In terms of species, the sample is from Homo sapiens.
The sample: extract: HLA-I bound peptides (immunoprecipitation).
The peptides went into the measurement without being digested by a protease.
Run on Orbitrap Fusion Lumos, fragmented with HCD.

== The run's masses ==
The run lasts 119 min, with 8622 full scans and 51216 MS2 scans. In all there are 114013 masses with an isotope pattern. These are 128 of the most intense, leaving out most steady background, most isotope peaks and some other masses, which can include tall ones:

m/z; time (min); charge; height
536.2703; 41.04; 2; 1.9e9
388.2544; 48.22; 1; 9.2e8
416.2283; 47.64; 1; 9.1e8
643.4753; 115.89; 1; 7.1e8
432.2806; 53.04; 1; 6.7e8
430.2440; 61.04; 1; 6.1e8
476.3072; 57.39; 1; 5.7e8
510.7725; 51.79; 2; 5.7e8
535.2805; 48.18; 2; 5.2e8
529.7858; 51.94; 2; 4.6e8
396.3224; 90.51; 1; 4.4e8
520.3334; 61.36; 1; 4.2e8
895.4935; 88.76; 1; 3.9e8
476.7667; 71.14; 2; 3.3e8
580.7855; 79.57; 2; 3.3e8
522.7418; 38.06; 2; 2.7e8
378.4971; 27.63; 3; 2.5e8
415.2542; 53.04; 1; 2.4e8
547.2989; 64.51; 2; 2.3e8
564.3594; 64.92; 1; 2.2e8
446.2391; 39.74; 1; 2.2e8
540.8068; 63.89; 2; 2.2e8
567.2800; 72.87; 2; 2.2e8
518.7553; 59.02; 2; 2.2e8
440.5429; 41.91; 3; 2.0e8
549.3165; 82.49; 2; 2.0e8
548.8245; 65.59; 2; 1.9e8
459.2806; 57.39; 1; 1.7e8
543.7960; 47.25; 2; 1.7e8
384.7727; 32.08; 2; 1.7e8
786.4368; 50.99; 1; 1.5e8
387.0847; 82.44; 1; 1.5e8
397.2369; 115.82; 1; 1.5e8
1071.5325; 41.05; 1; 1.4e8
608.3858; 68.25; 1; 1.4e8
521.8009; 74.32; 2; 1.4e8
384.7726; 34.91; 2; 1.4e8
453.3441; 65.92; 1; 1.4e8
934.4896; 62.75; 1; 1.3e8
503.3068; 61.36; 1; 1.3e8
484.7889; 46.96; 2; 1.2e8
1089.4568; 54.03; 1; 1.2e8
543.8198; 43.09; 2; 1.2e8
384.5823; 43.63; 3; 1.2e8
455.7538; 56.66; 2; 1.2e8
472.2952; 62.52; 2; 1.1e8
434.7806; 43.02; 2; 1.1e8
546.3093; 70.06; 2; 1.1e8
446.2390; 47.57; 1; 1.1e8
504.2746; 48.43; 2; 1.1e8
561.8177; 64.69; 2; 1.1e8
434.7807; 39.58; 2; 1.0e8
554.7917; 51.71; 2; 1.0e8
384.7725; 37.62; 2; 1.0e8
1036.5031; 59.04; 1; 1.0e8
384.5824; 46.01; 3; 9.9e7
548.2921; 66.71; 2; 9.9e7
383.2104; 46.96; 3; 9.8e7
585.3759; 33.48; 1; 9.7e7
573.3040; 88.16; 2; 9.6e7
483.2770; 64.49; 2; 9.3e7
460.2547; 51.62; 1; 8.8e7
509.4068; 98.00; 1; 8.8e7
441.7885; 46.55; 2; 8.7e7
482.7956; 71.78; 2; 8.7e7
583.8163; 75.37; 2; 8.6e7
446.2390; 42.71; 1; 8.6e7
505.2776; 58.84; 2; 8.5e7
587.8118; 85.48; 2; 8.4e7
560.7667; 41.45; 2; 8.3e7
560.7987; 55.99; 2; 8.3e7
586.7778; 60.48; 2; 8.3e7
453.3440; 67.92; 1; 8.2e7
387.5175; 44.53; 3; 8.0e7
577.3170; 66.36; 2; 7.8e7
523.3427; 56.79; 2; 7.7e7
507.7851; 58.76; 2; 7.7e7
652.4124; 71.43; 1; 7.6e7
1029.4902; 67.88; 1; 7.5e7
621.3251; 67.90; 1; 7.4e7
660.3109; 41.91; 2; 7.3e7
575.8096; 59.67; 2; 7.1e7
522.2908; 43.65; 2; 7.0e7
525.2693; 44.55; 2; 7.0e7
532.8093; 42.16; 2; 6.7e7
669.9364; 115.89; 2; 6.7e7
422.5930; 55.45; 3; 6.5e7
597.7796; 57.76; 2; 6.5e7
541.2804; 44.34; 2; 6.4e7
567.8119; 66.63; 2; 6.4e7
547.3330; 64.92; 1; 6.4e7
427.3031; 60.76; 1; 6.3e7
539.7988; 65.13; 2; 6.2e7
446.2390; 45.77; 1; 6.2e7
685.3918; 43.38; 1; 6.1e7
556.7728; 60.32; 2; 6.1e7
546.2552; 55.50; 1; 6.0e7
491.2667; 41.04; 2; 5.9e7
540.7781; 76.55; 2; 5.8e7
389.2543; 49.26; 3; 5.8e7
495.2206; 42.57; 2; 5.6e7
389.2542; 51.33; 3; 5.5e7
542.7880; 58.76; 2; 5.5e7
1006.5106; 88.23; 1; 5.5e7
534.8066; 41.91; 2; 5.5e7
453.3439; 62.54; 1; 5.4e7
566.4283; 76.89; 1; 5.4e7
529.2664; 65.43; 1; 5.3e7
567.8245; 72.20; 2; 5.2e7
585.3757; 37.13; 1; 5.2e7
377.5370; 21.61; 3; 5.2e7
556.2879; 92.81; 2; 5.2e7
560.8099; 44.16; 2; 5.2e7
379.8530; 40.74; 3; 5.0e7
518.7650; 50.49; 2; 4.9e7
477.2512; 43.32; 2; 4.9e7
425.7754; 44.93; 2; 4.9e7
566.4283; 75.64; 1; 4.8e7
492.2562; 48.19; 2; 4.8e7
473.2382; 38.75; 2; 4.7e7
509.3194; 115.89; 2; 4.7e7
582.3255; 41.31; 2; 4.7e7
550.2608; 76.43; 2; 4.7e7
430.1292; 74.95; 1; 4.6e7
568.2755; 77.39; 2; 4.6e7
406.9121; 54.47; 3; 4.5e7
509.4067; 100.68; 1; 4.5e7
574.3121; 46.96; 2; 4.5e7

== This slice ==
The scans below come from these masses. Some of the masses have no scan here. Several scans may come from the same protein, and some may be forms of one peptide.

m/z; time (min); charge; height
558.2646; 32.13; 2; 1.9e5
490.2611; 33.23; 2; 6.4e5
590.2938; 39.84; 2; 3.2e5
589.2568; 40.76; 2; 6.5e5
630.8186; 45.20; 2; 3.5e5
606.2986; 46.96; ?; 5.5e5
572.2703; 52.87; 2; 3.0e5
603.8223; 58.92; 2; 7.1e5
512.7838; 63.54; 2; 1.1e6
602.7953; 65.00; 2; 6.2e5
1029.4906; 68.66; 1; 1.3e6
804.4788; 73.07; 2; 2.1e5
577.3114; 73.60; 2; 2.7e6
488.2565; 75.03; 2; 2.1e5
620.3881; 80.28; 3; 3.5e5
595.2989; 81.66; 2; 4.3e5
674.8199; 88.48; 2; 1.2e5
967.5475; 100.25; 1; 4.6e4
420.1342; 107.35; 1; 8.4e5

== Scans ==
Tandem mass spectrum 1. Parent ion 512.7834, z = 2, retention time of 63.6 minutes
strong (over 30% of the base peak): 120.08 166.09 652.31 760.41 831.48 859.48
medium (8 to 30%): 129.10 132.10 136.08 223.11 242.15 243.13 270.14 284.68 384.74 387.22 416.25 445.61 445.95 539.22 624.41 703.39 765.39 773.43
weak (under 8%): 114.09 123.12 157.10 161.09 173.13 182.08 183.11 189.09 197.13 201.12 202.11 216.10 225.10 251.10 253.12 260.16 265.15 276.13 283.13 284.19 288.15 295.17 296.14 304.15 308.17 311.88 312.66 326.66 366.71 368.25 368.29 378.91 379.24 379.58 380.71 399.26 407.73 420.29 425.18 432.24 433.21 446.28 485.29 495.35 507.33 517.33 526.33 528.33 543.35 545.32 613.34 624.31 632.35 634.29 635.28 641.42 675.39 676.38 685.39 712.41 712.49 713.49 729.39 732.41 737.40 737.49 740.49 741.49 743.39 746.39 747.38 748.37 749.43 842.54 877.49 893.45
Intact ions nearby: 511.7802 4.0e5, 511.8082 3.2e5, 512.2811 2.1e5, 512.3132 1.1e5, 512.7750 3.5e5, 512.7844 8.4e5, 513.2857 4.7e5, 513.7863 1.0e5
First choice: FQRISAGVF (confidence 0.99)
From: UDP-glucuronosyltransferase 1A6 (UGT1A6, P19224)
Labelled peaks: {"imm F": 120.08, "y1": 166.09, "internal SAG": 216.10, "y2": 265.15, "b2": 276.13, "b7^2+": 380.71, "b3": 432.24, "internal QRIS": 485.29, "a4": 517.33, "b4": 545.32, "b5": 632.35, "a6": 675.39, "b6": 703.39, "a7": 732.41, "b7-17": 743.39, "y7": 749.43, "b7": 760.41, "a8": 831.48, "b8": 859.48, "y8": 877.49}

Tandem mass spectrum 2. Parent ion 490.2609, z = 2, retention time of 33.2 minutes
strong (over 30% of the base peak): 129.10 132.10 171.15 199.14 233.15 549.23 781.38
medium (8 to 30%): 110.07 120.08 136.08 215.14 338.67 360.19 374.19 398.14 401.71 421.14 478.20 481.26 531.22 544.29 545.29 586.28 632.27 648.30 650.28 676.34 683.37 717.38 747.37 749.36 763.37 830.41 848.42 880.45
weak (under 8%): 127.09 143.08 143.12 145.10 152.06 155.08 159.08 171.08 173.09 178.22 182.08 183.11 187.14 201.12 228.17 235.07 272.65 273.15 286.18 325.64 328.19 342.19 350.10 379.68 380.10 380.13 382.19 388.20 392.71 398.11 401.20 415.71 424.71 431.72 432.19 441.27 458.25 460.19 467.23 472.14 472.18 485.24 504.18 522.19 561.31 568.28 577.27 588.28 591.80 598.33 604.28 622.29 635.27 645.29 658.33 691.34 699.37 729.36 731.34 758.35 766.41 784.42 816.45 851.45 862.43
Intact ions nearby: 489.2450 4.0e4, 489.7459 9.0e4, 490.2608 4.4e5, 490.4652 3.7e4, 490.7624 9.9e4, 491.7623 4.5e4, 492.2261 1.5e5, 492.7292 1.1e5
First choice: VVKSM[Oxidation]DATL (confidence 0.95)
From: Charged multivesicular body protein 1b (CHMP1B, Q7LBR1)
Labelled peaks: {"y1": 132.10, "internal AT-28": 145.10, "internal AT-18": 155.08, "a2": 171.15, "internal AT": 173.09, "b2": 199.14, "y2-18": 215.14, "internal VK": 228.17, "y2": 233.15, "internal SM[Oxidation]": 235.07, "b5-17^2+": 272.65, "y3-18": 286.18, "b6^2+": 338.67, "internal SM[Oxidation]D": 350.10, "b7^2+": 374.19, "y7-18^2+": 382.19, "y4-18": 401.20, "b8-18^2+": 415.71, "internal SM[Oxidation]DA": 421.14, "b8^2+": 424.71, "y8-18^2+": 431.72, "internal KSM[Oxidation]D": 478.20, "prec-18^2+": 481.26, "b5-17": 544.29, "b5": 561.31, "y6-18": 635.27, "b6-18": 658.33, "b6": 676.34, "b7-64": 683.37, "y7-64": 717.38, "b7-18": 729.36, "b7": 747.37, "y7-18": 763.37, "y7": 781.38, "b8-64": 784.42, "y8-64": 816.45, "b8-18": 830.41, "b8": 848.42, "y8-18": 862.43, "y8": 880.45}

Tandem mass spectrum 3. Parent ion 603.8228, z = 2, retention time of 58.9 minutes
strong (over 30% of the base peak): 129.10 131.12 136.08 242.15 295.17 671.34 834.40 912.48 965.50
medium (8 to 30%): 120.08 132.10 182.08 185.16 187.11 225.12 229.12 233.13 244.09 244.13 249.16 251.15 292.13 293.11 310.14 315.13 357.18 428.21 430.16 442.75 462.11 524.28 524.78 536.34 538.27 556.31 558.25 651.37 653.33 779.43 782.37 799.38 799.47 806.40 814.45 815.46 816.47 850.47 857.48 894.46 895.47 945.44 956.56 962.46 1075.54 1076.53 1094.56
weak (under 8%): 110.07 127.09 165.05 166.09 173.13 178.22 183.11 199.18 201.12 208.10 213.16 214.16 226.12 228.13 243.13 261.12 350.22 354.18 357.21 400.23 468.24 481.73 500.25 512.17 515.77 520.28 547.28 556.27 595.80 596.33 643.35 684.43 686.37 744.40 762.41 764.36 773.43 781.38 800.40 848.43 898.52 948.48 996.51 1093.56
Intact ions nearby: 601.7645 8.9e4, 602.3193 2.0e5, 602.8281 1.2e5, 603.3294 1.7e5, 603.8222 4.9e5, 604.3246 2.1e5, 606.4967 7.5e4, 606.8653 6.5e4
First choice: IQDAQDKLYL (confidence 0.99)
From: Perilipin-2 (PLIN2, Q99541)
Labelled peaks: {"y1": 132.10, "imm Y": 136.08, "a2": 214.16, "b2-17": 225.12, "b2": 242.15, "internal QD": 244.09, "internal DK": 244.13, "y2": 295.17, "internal QDA": 315.13, "b3": 357.18, "internal DKL": 357.21, "b4": 428.21, "internal DAQD": 430.16, "internal DKLY": 520.28, "y4": 536.34, "b9^2+": 538.27, "y9^2+": 547.28, "b5": 556.27, "y5": 651.37, "y6-17": 762.41, "y6": 779.43, "b7-18": 781.38, "b7-17": 782.37, "b7": 799.38, "y7": 850.47, "b8-18": 894.46, "b8-18 isotope": 895.47, "b8": 912.48, "y8-17": 948.48, "y8": 965.50, "b9": 1075.54, "y9-17": 1076.53, "y9": 1093.56}

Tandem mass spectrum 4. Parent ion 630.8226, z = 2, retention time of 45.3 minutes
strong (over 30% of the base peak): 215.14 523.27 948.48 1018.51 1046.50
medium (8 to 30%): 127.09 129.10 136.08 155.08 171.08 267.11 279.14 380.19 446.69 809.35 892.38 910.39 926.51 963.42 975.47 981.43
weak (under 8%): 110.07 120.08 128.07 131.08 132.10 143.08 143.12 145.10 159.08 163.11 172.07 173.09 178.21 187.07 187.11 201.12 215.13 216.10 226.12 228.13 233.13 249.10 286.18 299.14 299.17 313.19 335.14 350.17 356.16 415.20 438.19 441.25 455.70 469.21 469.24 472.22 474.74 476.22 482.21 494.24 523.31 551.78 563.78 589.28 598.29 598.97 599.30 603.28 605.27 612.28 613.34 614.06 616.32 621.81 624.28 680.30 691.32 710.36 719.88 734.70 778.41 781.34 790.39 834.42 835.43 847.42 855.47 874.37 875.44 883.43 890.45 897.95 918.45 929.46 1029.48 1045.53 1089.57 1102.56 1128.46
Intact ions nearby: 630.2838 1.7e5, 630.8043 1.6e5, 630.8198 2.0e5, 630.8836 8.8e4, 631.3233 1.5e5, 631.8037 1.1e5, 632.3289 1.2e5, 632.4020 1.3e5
First choice: GNYAERVGAGAPV (confidence 0.98)
From: Histone H2A type 1-H (H2AC12, Q96KK5) (or a close relative)
Labelled peaks: {"imm Y": 136.08, "b2": 172.07, "y2": 215.14, "internal GAP": 226.12, "internal VGA": 228.13, "y3": 286.18, "b3": 335.14, "b8-18^2+": 415.20, "prec-18^2+": 621.81, "b6": 691.32, "b7": 790.39, "y9": 855.47, "a9": 890.45, "b9": 918.45, "y10": 926.51, "b10": 975.47, "a11": 1018.51, "b11-17": 1029.48, "b11": 1046.50, "y11": 1089.57}
Probable co-eluting peptide: EHINEGETAM[Oxidation]L (2+, m/z 630.28): y1 132.10, b2 267.11, y2 279.14, y3 350.17, b3 380.19, b4 494.24, b6 680.30, b7 809.35, b8 910.39, b9 981.43, b10 1128.46

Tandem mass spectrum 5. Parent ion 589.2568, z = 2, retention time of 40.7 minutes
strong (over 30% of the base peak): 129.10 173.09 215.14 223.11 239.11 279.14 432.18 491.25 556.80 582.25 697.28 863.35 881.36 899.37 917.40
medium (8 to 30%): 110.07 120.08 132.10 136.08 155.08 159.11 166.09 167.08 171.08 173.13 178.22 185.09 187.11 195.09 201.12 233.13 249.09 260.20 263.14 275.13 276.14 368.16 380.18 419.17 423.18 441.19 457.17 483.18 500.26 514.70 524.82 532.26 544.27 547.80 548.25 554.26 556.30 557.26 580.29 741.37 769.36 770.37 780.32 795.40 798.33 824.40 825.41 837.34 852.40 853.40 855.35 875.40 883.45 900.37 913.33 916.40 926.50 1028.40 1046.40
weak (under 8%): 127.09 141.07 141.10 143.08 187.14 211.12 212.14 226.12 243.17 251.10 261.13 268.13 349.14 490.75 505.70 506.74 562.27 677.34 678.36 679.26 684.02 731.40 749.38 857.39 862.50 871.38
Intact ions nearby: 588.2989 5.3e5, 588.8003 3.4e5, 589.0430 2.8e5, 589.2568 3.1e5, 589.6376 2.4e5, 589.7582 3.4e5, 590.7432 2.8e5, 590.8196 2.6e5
First choice: THEDVDTTM[Oxidation]L (confidence 0.99)
From: Sestrin-3 (SESN3, P58005)
Labelled peaks: {"imm H": 110.07, "y1": 132.10, "a2": 211.12, "y2-64": 215.14, "b2": 239.11, "y2-18": 261.13, "y2": 279.14, "b6^2+": 349.14, "b3": 368.16, "y3": 380.18, "b8-18^2+": 441.19, "b4": 483.18, "b9-18^2+": 514.70, "y5-64": 532.26, "a5": 554.26, "prec-64^2+": 557.26, "b5": 582.25, "b6-18": 679.26, "b6": 697.28, "b7-18": 780.32, "b7": 798.33, "a8": 871.38, "y8-64": 875.40, "b8-18": 881.36, "b8": 899.37, "b9-18": 1028.40}

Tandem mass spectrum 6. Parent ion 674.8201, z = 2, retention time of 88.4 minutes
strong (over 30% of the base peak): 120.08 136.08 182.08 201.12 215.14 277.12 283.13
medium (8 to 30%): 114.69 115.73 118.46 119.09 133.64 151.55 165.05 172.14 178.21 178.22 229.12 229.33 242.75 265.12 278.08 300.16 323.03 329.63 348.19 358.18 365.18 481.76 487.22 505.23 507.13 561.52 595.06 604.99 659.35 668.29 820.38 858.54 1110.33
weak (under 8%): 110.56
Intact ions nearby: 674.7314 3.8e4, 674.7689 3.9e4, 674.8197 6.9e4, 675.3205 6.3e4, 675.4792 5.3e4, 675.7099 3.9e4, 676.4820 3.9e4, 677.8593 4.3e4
First choice: EVFEYLDAVTY (confidence 0.95)
From: Membrane cofactor protein (CD46, P15529)
Labelled peaks: {"imm F": 120.08, "imm Y": 136.08, "y1": 182.08, "a2": 201.12, "b2": 229.12, "y2-18": 265.12, "internal FE": 277.12, "y2": 283.13, "internal LDA": 300.16, "a3": 348.19, "b3-18": 358.18, "b4-18": 487.22, "b4": 505.23, "b5": 668.29}

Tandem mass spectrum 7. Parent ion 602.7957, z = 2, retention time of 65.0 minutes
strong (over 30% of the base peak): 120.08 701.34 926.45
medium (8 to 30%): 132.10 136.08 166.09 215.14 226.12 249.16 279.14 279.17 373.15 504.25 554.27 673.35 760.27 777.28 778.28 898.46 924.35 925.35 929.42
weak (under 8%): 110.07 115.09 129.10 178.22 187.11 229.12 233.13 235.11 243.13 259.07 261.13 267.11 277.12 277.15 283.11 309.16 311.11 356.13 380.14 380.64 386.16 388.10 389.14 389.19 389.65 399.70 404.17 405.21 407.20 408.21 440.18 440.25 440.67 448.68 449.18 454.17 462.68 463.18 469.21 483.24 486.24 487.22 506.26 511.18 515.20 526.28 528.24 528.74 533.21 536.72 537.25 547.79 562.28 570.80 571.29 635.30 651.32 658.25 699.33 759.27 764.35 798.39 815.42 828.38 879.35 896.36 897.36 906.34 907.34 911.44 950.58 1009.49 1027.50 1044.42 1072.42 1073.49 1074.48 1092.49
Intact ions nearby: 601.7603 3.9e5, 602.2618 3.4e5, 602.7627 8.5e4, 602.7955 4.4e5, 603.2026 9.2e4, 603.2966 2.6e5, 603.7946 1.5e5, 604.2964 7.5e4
First choice: RYYAFPQM[Oxidation]I (confidence 0.99)
From: Guanidinoacetate N-methyltransferase (GAMT, Q14353)
Labelled peaks: {"imm F": 120.08, "y1": 132.10, "imm Y": 136.08, "y2-64": 215.14, "internal PQ": 226.12, "internal YA": 235.11, "y2-18": 261.13, "y2": 279.14, "internal PQM[Oxidation]": 373.15, "y3-18": 389.19, "b6^2+": 399.70, "y3": 407.20, "y4-64": 440.25, "b3": 483.24, "y4-18": 486.24, "y4-17": 487.22, "y4": 504.25, "a4": 526.28, "b8-18^2+": 528.24, "b8-18^2+ isotope": 528.74, "b8^2+": 537.25, "b4": 554.27, "prec-64^2+": 570.80, "prec-64^2+ isotope": 571.29, "y5": 651.32, "a5": 673.35, "b5": 701.34, "b6": 798.39, "a7": 898.46, "b7": 926.45, "b8-64": 1009.49, "b8": 1073.49}
Probable co-eluting peptide: LYTEKFEEF (2+, m/z 603.29): y1 166.09, b2 277.15, y5 699.33, y6 828.38, y7 929.42, y8 1092.49

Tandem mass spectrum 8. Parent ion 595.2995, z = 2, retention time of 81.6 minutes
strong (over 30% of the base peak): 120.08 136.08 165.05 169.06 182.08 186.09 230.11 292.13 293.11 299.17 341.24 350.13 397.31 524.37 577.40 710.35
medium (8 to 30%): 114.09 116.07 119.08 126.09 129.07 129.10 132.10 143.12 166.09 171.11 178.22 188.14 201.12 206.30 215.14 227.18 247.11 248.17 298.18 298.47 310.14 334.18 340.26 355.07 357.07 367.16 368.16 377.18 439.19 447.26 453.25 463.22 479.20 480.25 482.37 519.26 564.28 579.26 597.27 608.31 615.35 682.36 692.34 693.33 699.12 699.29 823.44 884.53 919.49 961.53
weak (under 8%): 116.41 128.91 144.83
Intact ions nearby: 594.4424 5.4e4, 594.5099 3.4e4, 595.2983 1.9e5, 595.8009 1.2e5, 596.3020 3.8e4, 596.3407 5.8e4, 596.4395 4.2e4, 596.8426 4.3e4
First choice: TQFYGIIGQY (confidence 0.99)
From: Carboxypeptidase B2 (CPB2, Q96IY4)
Labelled peaks: {"imm F": 120.08, "imm Y": 136.08, "y1": 182.08, "b2": 230.11, "y2-18": 292.13, "y2-17": 293.11, "internal IGQ": 299.17, "y2": 310.14, "internal YGI": 334.18, "y3-17": 350.13, "y3": 367.16, "internal FYG": 368.16, "b3": 377.18, "internal YGII": 447.26, "y4-17": 463.22, "y4": 480.25, "b5-18": 579.26, "b5": 597.27, "a6": 682.36, "b6-18": 692.34, "b6-17": 693.33, "b6": 710.35, "b7": 823.44}

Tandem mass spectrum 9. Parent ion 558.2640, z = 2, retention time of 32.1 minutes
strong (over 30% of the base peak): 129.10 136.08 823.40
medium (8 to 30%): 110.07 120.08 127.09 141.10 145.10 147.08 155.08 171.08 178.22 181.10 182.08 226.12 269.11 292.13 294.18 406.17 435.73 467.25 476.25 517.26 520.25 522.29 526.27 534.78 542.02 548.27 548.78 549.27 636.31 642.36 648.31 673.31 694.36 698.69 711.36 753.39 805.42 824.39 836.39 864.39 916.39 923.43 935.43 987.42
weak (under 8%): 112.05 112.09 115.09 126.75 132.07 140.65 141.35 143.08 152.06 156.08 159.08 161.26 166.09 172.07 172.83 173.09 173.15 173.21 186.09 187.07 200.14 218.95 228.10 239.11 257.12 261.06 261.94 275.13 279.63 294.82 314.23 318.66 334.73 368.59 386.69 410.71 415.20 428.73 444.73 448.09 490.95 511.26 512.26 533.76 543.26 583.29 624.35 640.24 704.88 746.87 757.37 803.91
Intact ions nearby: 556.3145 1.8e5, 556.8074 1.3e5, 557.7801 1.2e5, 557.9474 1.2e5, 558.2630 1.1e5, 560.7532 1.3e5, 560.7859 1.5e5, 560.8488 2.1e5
First choice: KAYISM[Oxidation]HSY (confidence 0.99)
From: Carboxypeptidase B2 (CPB2, Q96IY4)
Labelled peaks: {"imm H": 110.07, "imm Y": 136.08, "y1": 182.08, "b2": 200.14, "y2": 269.11, "y3": 406.17, "prec-64^2+": 526.27, "y5": 640.24, "y7": 916.39, "y8-64": 923.43, "y8": 987.42}

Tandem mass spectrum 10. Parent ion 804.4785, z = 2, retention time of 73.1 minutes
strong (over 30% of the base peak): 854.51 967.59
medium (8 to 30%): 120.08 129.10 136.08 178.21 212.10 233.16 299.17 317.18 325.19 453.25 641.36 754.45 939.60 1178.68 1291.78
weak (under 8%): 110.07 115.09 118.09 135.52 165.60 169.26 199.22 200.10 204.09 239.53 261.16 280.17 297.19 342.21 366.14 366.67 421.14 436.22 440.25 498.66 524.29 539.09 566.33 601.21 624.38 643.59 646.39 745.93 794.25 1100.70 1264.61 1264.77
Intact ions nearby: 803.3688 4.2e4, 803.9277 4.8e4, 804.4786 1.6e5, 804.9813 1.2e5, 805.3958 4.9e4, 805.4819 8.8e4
First choice: KVTIAQGGVLPNIQAV (confidence 0.90)
From: Histone H2A type 1-H (H2AC12, Q96KK5) (or a close relative)
Labelled peaks: {"y1": 118.09, "internal AQ": 200.10, "internal PN": 212.10, "y3-18": 299.17, "y3": 317.18, "internal LPN": 325.19, "internal PNIQ": 453.25, "internal PNIQA": 524.29, "y6": 641.36, "b13^2+": 646.39, "b15^2+": 745.93, "y7": 754.45, "b9": 854.51, "a10": 939.60, "b10": 967.59, "b12": 1178.68, "b13": 1291.78}

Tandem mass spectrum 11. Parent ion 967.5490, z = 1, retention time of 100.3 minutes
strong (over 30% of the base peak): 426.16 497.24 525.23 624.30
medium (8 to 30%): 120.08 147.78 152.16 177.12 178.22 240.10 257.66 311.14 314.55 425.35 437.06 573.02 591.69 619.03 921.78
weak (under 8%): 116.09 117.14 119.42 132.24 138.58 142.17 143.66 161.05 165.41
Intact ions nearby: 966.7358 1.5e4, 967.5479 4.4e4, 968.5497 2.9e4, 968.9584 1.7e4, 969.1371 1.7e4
First choice: [Gln->pyro-Glu]-QQADVVLVL (confidence 0.99)
From: Rho guanine nucleotide exchange factor 16 (ARHGEF16, Q5VV41)
Labelled peaks: {"b2": 240.10, "b3": 311.14, "b4": 426.16, "a5": 497.24, "b5": 525.23, "b6": 624.30}

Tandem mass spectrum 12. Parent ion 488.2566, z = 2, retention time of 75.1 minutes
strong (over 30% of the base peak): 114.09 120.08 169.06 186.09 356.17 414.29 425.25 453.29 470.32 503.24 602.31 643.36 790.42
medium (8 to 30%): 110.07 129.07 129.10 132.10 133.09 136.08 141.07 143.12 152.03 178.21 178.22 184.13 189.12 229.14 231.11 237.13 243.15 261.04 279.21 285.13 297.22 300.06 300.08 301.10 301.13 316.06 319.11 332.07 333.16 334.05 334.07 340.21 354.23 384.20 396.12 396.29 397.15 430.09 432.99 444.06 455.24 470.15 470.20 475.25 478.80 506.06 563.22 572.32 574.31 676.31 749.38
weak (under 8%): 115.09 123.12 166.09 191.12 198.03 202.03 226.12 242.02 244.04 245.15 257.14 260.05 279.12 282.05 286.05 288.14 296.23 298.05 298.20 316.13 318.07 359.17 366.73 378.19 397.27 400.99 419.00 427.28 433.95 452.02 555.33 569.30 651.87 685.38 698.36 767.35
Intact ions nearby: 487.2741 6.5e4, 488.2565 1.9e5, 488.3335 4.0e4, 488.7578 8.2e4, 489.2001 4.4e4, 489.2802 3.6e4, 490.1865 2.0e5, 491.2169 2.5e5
First choice: GQFAFHVGL (confidence 0.99)
From: Glutaminase liver isoform, mitochondrial (GLS2, Q9UI32) (or a close relative)
Labelled peaks: {"imm H": 110.07, "y1-18": 114.09, "imm F": 120.08, "y1": 132.10, "b2-17": 169.06, "b2": 186.09, "y2": 189.12, "b3-17": 316.13, "b3": 333.16, "internal AFH": 356.17, "internal FHV": 384.20, "y4": 425.25, "internal AFHV": 455.24, "internal FAFH": 503.24, "y5": 572.32, "y6": 643.36, "y7": 790.42}

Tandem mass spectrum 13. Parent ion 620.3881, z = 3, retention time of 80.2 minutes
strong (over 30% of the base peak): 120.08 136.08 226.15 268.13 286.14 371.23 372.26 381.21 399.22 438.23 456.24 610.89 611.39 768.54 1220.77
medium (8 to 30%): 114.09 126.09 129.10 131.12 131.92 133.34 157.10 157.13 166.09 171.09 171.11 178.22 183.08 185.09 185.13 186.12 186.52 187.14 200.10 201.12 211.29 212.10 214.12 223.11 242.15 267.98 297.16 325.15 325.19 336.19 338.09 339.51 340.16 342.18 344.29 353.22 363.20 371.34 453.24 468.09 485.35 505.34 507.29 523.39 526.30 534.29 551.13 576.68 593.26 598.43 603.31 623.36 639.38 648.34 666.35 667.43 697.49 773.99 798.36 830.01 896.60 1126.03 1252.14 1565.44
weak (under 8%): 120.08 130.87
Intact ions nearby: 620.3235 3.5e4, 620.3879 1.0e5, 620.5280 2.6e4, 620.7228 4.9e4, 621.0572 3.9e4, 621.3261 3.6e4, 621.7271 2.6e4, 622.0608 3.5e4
First choice: IAQGGVLPNIQAVLLPKK (confidence 0.99)
From: Histone H2A type 1-H (H2AC12, Q96KK5) (or a close relative)
Labelled peaks: {"y1-18": 129.10, "a2": 157.13, "b2": 185.13, "internal GGV": 214.12, "internal LPN": 325.19, "internal QGGV": 342.18, "y3": 372.26, "internal PNIQ": 453.24, "y4": 485.35, "y9^2+": 505.34, "b6": 526.30, "y5": 598.43, "y11^2+": 610.89, "a7": 611.39, "b7": 639.38, "y12^2+": 667.43, "y6": 697.49, "y7": 768.54, "y15^2+": 773.99, "y8": 896.60, "y11": 1220.77}

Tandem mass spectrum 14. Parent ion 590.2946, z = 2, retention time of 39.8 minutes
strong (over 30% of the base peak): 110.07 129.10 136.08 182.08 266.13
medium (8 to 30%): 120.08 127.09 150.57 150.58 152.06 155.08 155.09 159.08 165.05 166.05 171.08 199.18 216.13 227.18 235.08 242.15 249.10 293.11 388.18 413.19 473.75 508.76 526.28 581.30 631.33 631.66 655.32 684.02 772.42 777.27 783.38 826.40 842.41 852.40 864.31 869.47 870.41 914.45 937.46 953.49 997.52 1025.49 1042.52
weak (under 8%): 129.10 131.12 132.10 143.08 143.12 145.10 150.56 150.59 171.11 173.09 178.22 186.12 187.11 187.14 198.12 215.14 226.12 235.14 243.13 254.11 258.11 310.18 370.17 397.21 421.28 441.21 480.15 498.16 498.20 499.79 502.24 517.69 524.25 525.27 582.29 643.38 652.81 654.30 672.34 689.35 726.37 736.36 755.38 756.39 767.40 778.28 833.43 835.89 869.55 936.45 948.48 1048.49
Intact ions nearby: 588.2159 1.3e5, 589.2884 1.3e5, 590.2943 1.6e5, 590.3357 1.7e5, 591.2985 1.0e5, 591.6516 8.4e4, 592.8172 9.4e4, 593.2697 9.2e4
First choice: HQFLEQSKY (confidence 0.99)
From: DCN1-like protein 4 (DCUN1D4, Q92564)
Labelled peaks: {"imm H": 110.07, "imm F": 120.08, "imm Y": 136.08, "y1": 182.08, "b2-17": 249.10, "b2": 266.13, "y2": 310.18, "y3": 397.21, "b3": 413.19, "y4": 525.27, "b4": 526.28, "y5": 654.30, "b5": 655.32, "a6": 755.38, "y6": 767.40, "b6": 783.38, "a7": 842.41, "b7-18": 852.40, "b7": 870.41, "y7": 914.45, "y8-17": 1025.49, "y8": 1042.52}

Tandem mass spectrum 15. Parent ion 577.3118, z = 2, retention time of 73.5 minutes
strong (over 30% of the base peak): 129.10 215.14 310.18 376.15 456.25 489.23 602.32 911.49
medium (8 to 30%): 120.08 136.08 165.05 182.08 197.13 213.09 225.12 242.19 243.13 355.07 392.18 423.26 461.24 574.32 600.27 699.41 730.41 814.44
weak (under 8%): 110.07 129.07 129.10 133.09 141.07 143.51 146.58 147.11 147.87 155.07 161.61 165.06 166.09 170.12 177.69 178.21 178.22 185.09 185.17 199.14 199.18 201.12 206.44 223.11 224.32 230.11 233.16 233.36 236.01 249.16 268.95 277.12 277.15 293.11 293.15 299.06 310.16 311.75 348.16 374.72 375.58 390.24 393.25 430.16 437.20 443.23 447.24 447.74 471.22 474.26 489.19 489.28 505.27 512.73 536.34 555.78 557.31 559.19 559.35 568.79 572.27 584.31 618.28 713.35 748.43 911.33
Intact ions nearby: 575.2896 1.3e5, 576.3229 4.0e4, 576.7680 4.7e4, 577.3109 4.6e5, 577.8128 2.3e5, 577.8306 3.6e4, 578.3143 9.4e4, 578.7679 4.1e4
First choice: ELPDYLIKY (confidence 0.99)
From: RNA polymerase II elongation factor ELL2 (ELL2, O00472)
Labelled peaks: {"imm Y": 136.08, "y1": 182.08, "internal PD-28": 185.09, "internal PD": 213.09, "a2": 215.14, "b2-18": 225.12, "internal IK": 242.19, "b2": 243.13, "internal YL-28": 249.16, "internal YL": 277.15, "y2-17": 293.15, "y2": 310.18, "internal PDY": 376.15, "internal YLI": 390.24, "internal DYL": 392.18, "y3": 423.26, "b4-18": 437.20, "y7-18^2+": 447.24, "y7-17^2+": 447.74, "y7^2+": 456.25, "internal LPDY": 489.23, "internal DYLI": 505.27, "y4": 536.34, "b5-18": 600.27, "internal PDYLI": 602.32, "b5": 618.28, "y5": 699.41, "b6-18": 713.35, "internal PDYLIK": 730.41, "y6": 814.44, "y7": 911.49}

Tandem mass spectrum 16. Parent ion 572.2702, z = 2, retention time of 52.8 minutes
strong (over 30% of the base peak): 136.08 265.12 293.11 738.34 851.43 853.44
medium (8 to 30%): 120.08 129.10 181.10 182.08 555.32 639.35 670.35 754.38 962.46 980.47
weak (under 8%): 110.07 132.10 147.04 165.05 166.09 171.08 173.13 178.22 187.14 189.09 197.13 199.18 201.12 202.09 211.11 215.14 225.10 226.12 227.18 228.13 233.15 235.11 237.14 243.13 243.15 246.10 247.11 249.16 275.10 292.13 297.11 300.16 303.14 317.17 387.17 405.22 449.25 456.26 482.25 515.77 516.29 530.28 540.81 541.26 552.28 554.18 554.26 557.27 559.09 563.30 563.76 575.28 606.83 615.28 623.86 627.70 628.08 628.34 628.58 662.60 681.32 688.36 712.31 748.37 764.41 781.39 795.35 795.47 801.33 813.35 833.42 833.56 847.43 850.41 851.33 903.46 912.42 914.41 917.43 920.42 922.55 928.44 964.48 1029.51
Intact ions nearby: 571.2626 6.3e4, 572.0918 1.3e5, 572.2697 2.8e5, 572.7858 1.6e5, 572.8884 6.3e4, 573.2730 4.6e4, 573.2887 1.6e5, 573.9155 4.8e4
First choice: YEIGERVDY (confidence 0.99)
From: Membrane cofactor protein (CD46, P15529)
Labelled peaks: {"imm Y": 136.08, "y1": 182.08, "internal EI-28": 215.14, "internal EI": 243.13, "a2": 265.12, "b2-18": 275.10, "b2": 293.11, "y2": 297.11, "internal EIG": 300.16, "internal IGER": 456.26, "y4": 552.28, "prec-17^2+": 563.76, "y5": 681.32, "y6": 738.34, "b6": 748.37, "y7-18": 833.42, "b7": 847.43, "y7": 851.43, "b8": 962.46, "y8": 980.47}

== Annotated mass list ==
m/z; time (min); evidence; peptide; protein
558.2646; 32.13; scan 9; KAYISM[Oxidation]HSY; CPB2
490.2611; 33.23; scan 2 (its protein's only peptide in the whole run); VVKSM[Oxidation]DATL; CHMP1B (rests on one peptide)
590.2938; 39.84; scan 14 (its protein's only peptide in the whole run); HQFLEQSKY; DCUN1D4 (rests on one peptide)
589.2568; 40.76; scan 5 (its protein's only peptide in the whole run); THEDVDTTM[Oxidation]L; SESN3 (rests on one peptide)
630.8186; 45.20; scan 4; GNYAERVGAGAPV; H2AC12 (or a close relative)
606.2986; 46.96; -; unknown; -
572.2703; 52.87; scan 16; YEIGERVDY; CD46
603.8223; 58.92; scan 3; IQDAQDKLYL; PLIN2
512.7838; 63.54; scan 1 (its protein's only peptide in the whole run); FQRISAGVF; UGT1A6 (rests on one peptide)
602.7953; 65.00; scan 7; RYYAFPQM[Oxidation]I; GAMT
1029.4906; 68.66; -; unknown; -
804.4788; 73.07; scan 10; KVTIAQGGVLPNIQAV; H2AC12 (or a close relative)
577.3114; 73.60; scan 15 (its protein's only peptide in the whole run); ELPDYLIKY; ELL2 (rests on one peptide)
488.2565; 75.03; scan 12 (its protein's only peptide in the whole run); GQFAFHVGL; GLS2 (or a close relative) (rests on one peptide)
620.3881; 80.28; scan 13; IAQGGVLPNIQAVLLPKK; H2AC12 (or a close relative)
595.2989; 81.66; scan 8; TQFYGIIGQY; CPB2
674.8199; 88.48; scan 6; EVFEYLDAVTY; CD46
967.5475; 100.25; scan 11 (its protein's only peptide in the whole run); [Gln->pyro-Glu]-QQADVVLVL; ARHGEF16 (rests on one peptide)
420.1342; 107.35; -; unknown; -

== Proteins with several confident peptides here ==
- Scans 4, 10 and 13: 3 peptides of Histone H2A type 1-H (H2AC12, Q96KK5). These scans cover residues 38-50 and 100-120 of its 128 residues. Each could also come from a close relative.
- Scans 6 and 16: 2 peptides of Membrane cofactor protein (CD46, P15529). These scans cover residues 54-62 and 179-189 of its 392 residues.
- Scans 8 and 9: 2 peptides of Carboxypeptidase B2 (CPB2, Q96IY4). These scans cover residues 199-208 and 304-312 of its 423 residues.